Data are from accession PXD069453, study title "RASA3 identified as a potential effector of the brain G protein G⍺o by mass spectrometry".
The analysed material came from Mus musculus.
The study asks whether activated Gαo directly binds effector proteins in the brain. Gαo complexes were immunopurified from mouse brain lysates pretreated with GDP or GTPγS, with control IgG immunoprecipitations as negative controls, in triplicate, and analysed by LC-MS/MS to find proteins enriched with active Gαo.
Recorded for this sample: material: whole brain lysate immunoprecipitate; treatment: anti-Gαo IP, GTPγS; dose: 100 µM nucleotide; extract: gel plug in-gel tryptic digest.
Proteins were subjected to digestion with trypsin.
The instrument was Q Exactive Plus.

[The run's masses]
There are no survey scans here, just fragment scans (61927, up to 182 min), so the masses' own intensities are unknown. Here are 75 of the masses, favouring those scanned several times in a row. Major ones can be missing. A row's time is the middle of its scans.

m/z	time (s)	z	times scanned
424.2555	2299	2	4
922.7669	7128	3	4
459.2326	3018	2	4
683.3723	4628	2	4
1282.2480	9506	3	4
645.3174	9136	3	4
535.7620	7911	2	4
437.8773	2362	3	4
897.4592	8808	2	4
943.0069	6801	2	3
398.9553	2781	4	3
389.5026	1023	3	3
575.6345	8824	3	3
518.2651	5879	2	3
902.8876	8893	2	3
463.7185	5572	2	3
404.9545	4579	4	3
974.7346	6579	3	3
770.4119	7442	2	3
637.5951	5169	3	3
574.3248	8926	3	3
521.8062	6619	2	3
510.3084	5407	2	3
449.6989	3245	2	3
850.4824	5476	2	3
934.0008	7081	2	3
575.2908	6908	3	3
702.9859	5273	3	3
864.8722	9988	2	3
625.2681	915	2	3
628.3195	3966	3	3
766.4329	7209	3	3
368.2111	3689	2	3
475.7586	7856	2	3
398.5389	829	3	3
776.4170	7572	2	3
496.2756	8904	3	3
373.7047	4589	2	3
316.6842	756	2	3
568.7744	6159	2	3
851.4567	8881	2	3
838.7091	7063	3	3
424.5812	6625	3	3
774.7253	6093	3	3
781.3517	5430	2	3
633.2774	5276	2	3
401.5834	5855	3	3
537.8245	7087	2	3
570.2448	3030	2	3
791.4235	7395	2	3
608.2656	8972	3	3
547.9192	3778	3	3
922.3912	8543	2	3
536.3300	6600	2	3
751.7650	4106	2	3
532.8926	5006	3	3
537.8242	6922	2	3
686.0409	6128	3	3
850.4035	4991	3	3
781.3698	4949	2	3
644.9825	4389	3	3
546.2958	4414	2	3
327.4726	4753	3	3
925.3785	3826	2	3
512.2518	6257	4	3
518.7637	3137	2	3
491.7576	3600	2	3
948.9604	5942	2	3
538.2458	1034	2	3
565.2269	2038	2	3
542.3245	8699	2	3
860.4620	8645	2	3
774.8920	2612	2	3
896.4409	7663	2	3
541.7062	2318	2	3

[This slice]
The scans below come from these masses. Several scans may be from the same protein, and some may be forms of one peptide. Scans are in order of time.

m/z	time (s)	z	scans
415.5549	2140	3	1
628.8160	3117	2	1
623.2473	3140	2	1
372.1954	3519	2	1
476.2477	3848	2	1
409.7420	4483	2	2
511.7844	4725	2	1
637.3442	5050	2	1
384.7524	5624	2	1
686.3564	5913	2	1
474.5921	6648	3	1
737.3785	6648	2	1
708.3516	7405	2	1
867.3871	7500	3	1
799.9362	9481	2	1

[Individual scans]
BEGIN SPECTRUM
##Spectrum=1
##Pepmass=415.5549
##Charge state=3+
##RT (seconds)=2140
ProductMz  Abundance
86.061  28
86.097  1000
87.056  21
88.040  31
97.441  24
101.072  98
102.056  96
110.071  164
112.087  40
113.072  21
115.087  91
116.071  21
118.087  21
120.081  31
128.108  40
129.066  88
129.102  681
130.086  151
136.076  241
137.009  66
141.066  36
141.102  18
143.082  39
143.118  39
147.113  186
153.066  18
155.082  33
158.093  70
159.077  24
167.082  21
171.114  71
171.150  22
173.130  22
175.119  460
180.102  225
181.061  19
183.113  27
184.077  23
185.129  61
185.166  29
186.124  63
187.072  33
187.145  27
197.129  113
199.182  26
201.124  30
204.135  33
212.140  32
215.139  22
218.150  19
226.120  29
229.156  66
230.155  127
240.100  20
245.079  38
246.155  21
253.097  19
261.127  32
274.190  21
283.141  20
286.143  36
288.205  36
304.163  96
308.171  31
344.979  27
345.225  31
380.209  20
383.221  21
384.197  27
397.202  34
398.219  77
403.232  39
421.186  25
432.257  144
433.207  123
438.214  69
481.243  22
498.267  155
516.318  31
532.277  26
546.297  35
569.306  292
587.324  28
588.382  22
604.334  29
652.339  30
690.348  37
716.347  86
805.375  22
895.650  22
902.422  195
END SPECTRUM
Ion assignments:
175.12  y1 +R
304.16  y2 +E
433.21  y3 +E
532.28  y4 +V
690.35  y6 +GT
805.38  y7 +D
902.42  y8 +P
215.14  b2 +IT
158.09  y1-NH3
197.13  b2-H2O
398.22  b8-NH3++
187.15  a2
86.10  Imm-L/I
88.04  Imm-D
102.06  Imm-E
112.09  Imm-R-NH3
Top hit: ITKPDGTVEER
Probability correct: 0.95
Close rivals: none
From: HCLS1-associated protein X-1 (Hax1, O35387)

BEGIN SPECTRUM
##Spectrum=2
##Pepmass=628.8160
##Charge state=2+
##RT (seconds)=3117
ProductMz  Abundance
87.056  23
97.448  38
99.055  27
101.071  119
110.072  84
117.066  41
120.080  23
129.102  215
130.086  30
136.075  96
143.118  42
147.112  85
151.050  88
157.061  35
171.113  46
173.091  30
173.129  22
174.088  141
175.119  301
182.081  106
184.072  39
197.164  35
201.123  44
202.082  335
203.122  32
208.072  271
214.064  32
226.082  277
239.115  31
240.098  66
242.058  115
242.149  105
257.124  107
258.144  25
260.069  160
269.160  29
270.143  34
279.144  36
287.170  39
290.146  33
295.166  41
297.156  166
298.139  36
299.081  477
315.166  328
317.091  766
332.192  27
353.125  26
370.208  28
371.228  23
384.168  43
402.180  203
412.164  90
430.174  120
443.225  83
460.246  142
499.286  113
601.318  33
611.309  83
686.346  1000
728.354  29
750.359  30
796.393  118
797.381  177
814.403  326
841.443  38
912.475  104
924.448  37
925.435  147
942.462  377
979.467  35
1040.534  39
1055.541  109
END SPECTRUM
Ion assignments:
175.12  y1 +R
290.15  y2 +D
460.25  y4 +GI
686.35  y6 +PE
814.40  y7 +Q
942.46  y8 +Q
1055.54  y9 +L
202.08  b2 +NS
315.17  b3 +L
443.23  b4 +Q
797.38  b7 +QPE
796.39  y7-H2O
924.45  y8-H2O
925.44  y8-NH3
184.07  b2-H2O
297.16  b3-H2O
298.14  b3-NH3
87.06  a1
174.09  a2
287.17  a3
143.12  internal GI-CO
171.11  internal GI
173.13  internal SL-CO
201.12  internal SL
242.15  internal LQ
257.12  internal QQ
370.21  internal LQQ
101.07  Imm-Q
Top hit: NSLQQPEGIDR
Probability correct: 0.99
Close rivals: none
From: Dual specificity calcium/calmodulin-dependent 3',5'-cyclic nucleotide phosphodiesterase 1A (Pde1a, Q61481)

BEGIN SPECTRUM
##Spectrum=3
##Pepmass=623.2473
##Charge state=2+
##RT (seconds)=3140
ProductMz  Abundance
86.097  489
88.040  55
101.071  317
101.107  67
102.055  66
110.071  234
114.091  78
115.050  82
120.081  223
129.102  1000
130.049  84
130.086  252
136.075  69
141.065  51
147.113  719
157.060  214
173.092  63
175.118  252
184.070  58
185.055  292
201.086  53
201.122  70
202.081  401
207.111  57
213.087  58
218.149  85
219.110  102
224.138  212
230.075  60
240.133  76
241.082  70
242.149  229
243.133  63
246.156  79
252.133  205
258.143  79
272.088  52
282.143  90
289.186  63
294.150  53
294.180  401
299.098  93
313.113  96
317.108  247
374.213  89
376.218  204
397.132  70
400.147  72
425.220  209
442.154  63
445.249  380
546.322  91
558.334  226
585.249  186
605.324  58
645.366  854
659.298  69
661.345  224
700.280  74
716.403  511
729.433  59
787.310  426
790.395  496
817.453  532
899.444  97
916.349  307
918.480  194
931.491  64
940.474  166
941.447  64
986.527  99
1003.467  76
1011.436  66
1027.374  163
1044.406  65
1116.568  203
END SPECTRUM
Ion assignments:
147.11  y1 +K
294.18  y2 +F
425.22  y3 +M
585.25  y4 +C[+57.0215]
700.28  y5 +D
787.31  y6 +S
916.35  y7 +E
1044.41  y8 +Q
202.08  b2 +SN
129.10  y1-H2O
130.09  y1-NH3
1027.37  y8-NH3
184.07  b2-H2O
185.06  b2-NH3
313.11  b3-NH3
442.15  b4-NH3
88.04  Imm-D
101.07  Imm-Q
101.11  Imm-K
102.06  Imm-E
120.08  Imm-F
Top hit: SNQESDC[+57.0215]MFK
Probability correct: 0.99
Close rivals: none
From: Glycerol-3-phosphate phosphatase (Pgp, Q8CHP8)

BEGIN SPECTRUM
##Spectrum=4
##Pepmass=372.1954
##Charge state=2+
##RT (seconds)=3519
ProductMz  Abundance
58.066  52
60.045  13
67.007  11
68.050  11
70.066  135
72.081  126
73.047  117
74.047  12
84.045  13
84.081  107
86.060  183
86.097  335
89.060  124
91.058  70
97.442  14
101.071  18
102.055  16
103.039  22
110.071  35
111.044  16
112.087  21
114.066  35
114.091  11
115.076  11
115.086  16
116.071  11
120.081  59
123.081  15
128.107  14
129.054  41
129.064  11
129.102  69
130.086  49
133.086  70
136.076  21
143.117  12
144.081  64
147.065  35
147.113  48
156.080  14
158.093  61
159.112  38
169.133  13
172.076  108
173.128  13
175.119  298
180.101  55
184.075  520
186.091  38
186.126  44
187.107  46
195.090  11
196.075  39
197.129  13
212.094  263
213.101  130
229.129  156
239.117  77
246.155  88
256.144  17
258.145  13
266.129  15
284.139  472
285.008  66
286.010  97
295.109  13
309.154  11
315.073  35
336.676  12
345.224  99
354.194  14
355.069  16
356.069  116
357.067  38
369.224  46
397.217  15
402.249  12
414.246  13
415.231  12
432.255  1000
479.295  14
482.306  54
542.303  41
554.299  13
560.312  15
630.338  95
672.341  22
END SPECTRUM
Ion assignments: none made
Top hit: no peptide assigned

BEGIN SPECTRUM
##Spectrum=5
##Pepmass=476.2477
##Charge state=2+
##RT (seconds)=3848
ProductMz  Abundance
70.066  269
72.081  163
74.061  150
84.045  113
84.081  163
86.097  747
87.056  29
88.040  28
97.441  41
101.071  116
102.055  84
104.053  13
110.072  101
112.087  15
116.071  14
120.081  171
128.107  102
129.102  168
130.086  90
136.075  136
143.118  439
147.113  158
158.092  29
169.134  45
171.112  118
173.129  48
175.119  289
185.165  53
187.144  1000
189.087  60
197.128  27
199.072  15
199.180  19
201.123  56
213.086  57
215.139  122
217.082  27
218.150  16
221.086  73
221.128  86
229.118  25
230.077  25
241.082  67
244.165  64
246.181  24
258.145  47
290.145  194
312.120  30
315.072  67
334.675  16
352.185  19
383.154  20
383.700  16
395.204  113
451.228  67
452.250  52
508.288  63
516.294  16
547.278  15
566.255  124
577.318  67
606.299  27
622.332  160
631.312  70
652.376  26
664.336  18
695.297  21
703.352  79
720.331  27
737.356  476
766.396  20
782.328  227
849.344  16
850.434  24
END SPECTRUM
Ion assignments:
175.12  y1 +R
395.20  y3 +GY
508.29  y4 +L
622.33  y5 +N
737.36  y6 +D
850.43  y7 +L
215.14  b2 +TL
158.09  y1-NH3
720.33  y6-NH3
197.13  b2-H2O
74.06  a1
187.14  a2
143.12  internal LG-CO
171.11  internal LG
201.12  internal LD-CO
229.12  internal LD
230.08  internal DN
86.10  Imm-L/I
87.06  Imm-N
88.04  Imm-D
112.09  Imm-R-NH3
136.08  Imm-Y
Top hit: TLDNLGYR
Probability correct: 0.99
Close rivals: none
From: Gamma-adducin (Add3, Q9QYB5)

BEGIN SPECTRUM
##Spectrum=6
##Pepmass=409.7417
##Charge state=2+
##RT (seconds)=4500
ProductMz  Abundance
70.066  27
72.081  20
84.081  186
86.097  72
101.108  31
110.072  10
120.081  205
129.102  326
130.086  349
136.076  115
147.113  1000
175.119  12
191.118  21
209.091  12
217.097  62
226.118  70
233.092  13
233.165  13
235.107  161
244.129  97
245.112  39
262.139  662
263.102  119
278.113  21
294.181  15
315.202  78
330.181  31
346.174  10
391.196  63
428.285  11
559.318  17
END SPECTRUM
Ion assignments:
147.11  y1 +K
315.20  y3 +PA
428.29  y4 +L
278.11  b2 +YN
391.20  b3 +L
129.10  y1-H2O
130.09  y1-NH3
70.07  Imm-P
84.08  Imm-K-NH3
86.10  Imm-L/I
101.11  Imm-K
136.08  Imm-Y
Top hit: YNLLPAK
Probability correct: 0.90
Close rivals: none
From: 2-hydroxyacylsphingosine 1-beta-galactosyltransferase (Ugt8, Q64676)

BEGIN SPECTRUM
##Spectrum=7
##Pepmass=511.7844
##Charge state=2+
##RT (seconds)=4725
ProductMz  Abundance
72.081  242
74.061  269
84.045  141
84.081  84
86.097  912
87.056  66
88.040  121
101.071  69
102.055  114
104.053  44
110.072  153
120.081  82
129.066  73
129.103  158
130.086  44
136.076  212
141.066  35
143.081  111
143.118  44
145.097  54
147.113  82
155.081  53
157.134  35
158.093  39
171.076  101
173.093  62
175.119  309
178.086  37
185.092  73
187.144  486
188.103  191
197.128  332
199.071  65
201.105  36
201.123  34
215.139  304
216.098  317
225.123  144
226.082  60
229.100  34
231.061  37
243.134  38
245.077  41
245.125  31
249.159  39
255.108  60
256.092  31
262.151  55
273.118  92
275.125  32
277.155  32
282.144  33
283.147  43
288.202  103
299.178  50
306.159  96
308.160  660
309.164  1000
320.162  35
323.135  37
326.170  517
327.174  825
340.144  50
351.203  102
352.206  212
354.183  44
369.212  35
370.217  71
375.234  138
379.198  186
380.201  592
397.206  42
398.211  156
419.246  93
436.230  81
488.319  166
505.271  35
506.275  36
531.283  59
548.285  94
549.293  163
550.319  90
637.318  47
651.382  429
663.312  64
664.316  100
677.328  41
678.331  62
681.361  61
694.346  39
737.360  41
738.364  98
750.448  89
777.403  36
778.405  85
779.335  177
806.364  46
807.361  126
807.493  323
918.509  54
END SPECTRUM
Ion assignments:
175.12  y1 +R
262.15  y2 +S
375.23  y3 +I
488.32  y4 +L
651.38  y5 +Y
750.45  y6 +V
216.10  b2 +NT
273.12  b3 +G
158.09  y1-NH3
199.07  b2-NH3
255.11  b3-H2O
256.09  b3-NH3
87.06  a1
188.10  a2
245.13  a3
320.16  internal GVY
72.08  Imm-V
74.06  Imm-T
86.10  Imm-L/I
136.08  Imm-Y
Top hit: NTGVYLISR
Probability correct: 0.99
Close rivals: none
From: 2-hydroxyacylsphingosine 1-beta-galactosyltransferase (Ugt8, Q64676)

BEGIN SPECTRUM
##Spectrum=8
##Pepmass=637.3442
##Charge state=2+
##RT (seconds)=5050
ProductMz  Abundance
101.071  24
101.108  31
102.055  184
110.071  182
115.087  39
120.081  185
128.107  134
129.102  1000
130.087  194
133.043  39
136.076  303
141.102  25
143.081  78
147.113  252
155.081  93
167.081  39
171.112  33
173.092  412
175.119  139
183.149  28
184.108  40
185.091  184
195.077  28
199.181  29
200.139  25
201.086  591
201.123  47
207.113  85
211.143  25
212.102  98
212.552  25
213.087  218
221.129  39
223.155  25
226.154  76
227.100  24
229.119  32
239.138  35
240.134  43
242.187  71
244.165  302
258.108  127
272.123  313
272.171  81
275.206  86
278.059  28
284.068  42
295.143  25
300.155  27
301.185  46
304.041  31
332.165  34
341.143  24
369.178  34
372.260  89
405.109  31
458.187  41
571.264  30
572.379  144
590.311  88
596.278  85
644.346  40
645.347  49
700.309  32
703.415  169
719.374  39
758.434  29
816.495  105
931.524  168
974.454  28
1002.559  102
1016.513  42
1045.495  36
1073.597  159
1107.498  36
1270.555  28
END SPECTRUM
Ion assignments:
147.11  y1 +K
244.17  y2 +P
372.26  y3 +K
572.38  y5 +SL
703.42  y6 +M
816.50  y7 +L
931.52  y8 +D
1002.56  y9 +A
1073.60  y10 +A
201.09  b2 +AE
272.12  b3 +A
458.19  b5 +AD
571.26  b6 +L
129.10  y1-H2O
130.09  y1-NH3
226.15  y2-H2O
173.09  a2
258.11  internal AAD
300.16  internal ADL
332.17  internal LMS
101.11  Imm-K
102.06  Imm-E
Top hit: AEAADLMSLKPK
Probability correct: 0.99
Close rivals: none
From: Peroxiredoxin-like 2A (Prxl2a, Q9CYH2)

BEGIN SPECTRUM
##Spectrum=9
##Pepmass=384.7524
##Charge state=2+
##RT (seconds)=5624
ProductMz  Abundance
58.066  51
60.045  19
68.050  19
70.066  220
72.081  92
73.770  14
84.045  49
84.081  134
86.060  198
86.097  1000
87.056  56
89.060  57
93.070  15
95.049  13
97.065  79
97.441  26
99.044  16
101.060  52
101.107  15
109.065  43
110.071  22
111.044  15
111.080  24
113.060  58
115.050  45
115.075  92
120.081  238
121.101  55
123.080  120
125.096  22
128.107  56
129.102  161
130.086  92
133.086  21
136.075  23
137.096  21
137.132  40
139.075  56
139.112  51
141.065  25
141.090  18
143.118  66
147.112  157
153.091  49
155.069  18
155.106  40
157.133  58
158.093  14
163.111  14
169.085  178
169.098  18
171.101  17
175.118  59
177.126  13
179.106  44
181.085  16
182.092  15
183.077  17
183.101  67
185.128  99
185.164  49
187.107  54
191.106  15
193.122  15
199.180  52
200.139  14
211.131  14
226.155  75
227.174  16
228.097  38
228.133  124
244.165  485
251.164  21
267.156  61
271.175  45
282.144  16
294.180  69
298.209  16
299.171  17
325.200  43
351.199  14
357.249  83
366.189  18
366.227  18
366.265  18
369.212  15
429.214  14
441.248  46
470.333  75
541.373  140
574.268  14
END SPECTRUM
Ion assignments:
147.11  y1 +K
244.17  y2 +P
357.25  y3 +L
470.33  y4 +L
541.37  y5 +A
115.05  b2 +GG
228.13  b3 +L
299.17  b4 +A
129.10  y1-H2O
130.09  y1-NH3
226.16  y2-H2O
87.06  a2
200.14  a3
271.18  a4
157.13  internal LA-CO
185.13  internal LA
199.18  internal LL-CO
227.17  internal LL
298.21  internal LAL
70.07  Imm-P
84.08  Imm-K-NH3
86.10  Imm-L/I
101.11  Imm-K
Top hit: GGLALLPK
Probability correct: 0.99
Close rivals: none
From: Capping protein inhibiting regulator of actin like (Cracdl, E9Q3M9)

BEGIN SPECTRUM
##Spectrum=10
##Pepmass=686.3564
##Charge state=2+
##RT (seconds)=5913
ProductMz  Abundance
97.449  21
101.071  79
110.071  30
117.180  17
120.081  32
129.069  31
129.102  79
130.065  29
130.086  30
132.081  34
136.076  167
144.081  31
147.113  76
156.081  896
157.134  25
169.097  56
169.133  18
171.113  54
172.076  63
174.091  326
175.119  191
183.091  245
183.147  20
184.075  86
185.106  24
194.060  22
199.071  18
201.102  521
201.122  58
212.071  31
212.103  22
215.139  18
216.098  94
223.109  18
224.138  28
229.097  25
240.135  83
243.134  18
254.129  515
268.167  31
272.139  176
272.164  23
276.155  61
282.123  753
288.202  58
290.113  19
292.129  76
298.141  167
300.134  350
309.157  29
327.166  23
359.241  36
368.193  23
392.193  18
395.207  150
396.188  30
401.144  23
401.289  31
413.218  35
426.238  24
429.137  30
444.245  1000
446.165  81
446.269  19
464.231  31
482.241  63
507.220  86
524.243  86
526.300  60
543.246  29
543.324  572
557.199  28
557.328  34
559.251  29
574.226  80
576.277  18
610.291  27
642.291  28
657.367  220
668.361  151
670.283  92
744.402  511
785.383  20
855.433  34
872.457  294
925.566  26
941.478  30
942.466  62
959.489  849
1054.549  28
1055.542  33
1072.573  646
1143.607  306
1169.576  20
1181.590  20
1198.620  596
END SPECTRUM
Ion assignments:
175.12  y1 +R
288.20  y2 +L
359.24  y3 +A
446.27  y4 +S
543.32  y5 +P
657.37  y6 +N
744.40  y7 +S
872.46  y8 +Q
959.49  y9 +S
1072.57  y10 +L
1143.61  y11 +A
229.10  b1 +[+42.0106]-W
300.13  b2 +A
413.22  b3 +L
526.30  y5-NH3
855.43  y8-NH3
941.48  y9-H2O
942.47  y9-NH3
1055.54  y10-NH3
282.12  b2-H2O
395.21  b3-H2O
482.24  b4-H2O
610.29  b5-H2O
201.10  a1
272.14  a2
201.12  internal LS
212.10  internal NP
216.10  internal SQ
101.07  Imm-Q
Top hit: [+42.0106]-WALSQSNPSALR
Probability correct: 0.75
Close rivals: none
From: Transitional endoplasmic reticulum ATPase (Vcp, Q01853), if the peptide is right

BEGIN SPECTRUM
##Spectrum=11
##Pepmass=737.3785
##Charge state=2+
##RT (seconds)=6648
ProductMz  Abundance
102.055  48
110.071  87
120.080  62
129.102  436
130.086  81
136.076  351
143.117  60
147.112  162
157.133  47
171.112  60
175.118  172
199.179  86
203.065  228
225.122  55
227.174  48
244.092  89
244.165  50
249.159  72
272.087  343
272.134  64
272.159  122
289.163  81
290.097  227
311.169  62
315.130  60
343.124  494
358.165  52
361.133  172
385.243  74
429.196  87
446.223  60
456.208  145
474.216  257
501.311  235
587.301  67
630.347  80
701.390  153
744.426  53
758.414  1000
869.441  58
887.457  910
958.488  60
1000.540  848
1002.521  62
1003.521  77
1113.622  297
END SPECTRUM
Ion assignments:
175.12  y1 +R
289.16  y2 +N
501.31  y4 +LV
701.39  y6 +AE
758.41  y7 +G
887.46  y8 +E
1000.54  y9 +L
1113.62  y10 +L
203.07  b2 +SD
290.10  b3 +S
361.13  b4 +A
474.22  b5 +L
587.30  b6 +L
272.13  y2-NH3
869.44  y8-H2O
272.09  b3-H2O
343.12  b4-H2O
456.21  b5-H2O
446.22  a5
199.18  internal LL-CO
227.17  internal LL
272.16  internal SAL
385.24  internal SALL
102.06  Imm-E
Top hit: SDSALLEGAELVNR
Probability correct: 0.99
Close rivals: none
From: Huntingtin (Htt, P42859)

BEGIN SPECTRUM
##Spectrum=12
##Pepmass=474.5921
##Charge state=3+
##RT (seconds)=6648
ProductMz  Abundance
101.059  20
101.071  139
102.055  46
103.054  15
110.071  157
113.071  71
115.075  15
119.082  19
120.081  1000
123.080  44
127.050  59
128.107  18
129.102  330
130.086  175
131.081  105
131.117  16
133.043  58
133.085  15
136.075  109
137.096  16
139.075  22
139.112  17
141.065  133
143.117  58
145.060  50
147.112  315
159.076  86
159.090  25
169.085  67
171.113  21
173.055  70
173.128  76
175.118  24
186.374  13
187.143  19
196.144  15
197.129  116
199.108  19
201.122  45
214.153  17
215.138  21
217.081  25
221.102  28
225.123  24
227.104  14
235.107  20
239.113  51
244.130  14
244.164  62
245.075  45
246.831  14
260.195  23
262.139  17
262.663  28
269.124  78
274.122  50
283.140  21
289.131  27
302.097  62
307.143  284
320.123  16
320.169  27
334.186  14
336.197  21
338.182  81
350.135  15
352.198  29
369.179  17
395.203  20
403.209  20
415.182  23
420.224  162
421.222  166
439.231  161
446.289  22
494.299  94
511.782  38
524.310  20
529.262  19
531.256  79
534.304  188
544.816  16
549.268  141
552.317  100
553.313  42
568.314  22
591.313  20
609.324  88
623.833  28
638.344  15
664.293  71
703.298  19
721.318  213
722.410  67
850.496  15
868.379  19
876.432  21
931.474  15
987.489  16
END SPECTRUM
Ion assignments:
147.11  y1 +K
260.20  y2 +I
494.30  y4 +SF
609.32  y5 +D
722.41  y6 +L
850.50  y7 +K
511.78  y9++ +GD
568.31  y10++ +L
159.08  b2 +GT
638.34  b12++
129.10  y1-H2O
130.09  y1-NH3
591.31  y5-H2O
623.83  y11-NH3++
141.07  b2-H2O
269.12  b3-H2O
439.23  b5-H2O
131.08  a2
350.14  internal DSF
101.07  Imm-Q
120.08  Imm-F
Top hit: GTQLGDKLDSFIK
Probability correct: 0.99
Close rivals: none
From: Guided entry of tail-anchored proteins factor CAMLG (Camlg, P49070)
Another precursor seems to contribute: SLHTLFGDELC[+57.0215]K (3+), giving b2 201.12, y2 307.14, b3 338.18, y3 420.22, y4 549.27, b5 552.32, y5 664.29, y6 721.32

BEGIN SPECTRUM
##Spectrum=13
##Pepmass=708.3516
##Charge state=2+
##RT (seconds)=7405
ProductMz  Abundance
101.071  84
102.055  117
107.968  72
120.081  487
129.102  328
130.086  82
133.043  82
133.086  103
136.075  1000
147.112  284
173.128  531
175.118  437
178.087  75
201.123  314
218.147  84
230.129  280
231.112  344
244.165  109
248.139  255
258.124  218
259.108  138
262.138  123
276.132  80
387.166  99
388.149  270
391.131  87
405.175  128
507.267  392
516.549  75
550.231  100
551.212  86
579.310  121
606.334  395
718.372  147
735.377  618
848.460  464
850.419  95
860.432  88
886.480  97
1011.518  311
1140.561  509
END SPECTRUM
Ion assignments:
175.12  y1 +R
507.27  y4 +GQF
606.33  y5 +V
735.38  y6 +E
848.46  y7 +I
1011.52  y8 +Y
1140.56  y9 +E
276.13  b2 +QF
405.18  b3 +E
258.12  b2-H2O
259.11  b2-NH3
387.17  b3-H2O
388.15  b3-NH3
550.23  b4-H2O
551.21  b4-NH3
101.07  a1
248.14  a2
102.06  Imm-E
120.08  Imm-F
136.08  Imm-Y
Top hit: QFEYIEVGQFR
Probability correct: 0.99
Close rivals: none
From: Huntingtin (Htt, P42859)

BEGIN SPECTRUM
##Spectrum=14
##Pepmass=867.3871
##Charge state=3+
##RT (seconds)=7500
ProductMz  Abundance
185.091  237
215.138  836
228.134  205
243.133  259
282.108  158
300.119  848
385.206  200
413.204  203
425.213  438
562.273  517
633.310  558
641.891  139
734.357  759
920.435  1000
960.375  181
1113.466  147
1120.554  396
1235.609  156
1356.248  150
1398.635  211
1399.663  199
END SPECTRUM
Ion assignments:
425.21  y3 +SYR
562.27  y4 +H
633.31  y5 +A
734.36  y6 +T
920.44  y7 +W
1120.55  y9 +SI
1398.64  y11 +YD
243.13  b2 +LE
215.14  a2
185.09  internal PS
282.11  internal PSD-H2O
300.12  internal PSD
413.20  internal PSDL
Top hit: LEPSDLSEDSEYDSIWTAHSYR
Probability correct: 0.90
Close rivals: none
From: Rho guanine nucleotide exchange factor 7 (Arhgef7, Q9ES28)

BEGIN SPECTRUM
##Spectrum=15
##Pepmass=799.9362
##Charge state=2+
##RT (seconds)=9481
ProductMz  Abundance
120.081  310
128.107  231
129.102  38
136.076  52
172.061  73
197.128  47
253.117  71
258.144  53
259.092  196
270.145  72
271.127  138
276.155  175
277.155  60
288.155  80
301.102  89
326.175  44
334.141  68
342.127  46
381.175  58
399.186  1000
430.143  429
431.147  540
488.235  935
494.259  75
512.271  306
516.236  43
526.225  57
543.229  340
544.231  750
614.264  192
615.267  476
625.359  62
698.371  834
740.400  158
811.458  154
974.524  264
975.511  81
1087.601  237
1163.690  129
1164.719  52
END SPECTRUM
Ion assignments:
276.16  y2 +EK
488.24  y4 +PD
698.37  y6 +PL
811.46  y7 +I
974.52  y8 +Y
1087.60  y9 +I
271.13  b2 +[+42.0106]-LD
399.19  b3 +Q
512.27  b4 +L
625.36  b5 +I
129.10  y1-H2O
258.14  y2-H2O
253.12  b2-H2O
381.18  b3-H2O
494.26  b4-H2O
128.11  a1
277.16  internal IY
342.13  internal PDE
136.08  Imm-Y
Top hit: [+42.0106]-LDQLIYIPLPDEK
Probability correct: 0.75
Close rivals: none
From: Transitional endoplasmic reticulum ATPase (Vcp, Q01853), if the peptide is right

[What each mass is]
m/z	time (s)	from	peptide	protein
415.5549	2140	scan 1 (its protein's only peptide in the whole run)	ITKPDGTVEER	Hax1 (rests on one peptide)
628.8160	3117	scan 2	NSLQQPEGIDR	Pde1a
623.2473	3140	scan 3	SNQESDC[+57.0215]MFK	Pgp
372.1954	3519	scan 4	unlabelled	-
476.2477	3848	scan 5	TLDNLGYR	Add3
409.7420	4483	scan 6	YNLLPAK	Ugt8
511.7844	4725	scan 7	NTGVYLISR	Ugt8
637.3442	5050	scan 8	AEAADLMSLKPK	Prxl2a
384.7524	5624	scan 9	GGLALLPK	Cracdl
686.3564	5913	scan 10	[+42.0106]-WALSQSNPSALR (uncertain)	Vcp, if the peptide is right
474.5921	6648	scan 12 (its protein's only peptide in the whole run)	GTQLGDKLDSFIK	Camlg (rests on one peptide)
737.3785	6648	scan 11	SDSALLEGAELVNR	Htt
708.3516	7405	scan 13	QFEYIEVGQFR	Htt
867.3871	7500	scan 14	LEPSDLSEDSEYDSIWTAHSYR	Arhgef7
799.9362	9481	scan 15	[+42.0106]-LDQLIYIPLPDEK (uncertain)	Vcp, if the peptide is right

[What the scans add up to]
- Scans 6 and 7: 2 peptides of 2-hydroxyacylsphingosine 1-beta-galactosyltransferase (Ugt8, Q64676). These scans cover residues 196-204 and 222-228 of its 541 residues.
- Scans 11 and 13: 2 peptides of Huntingtin (Htt, P42859). These scans cover residues 1458-1468 and 2091-2104 of its 3119 residues.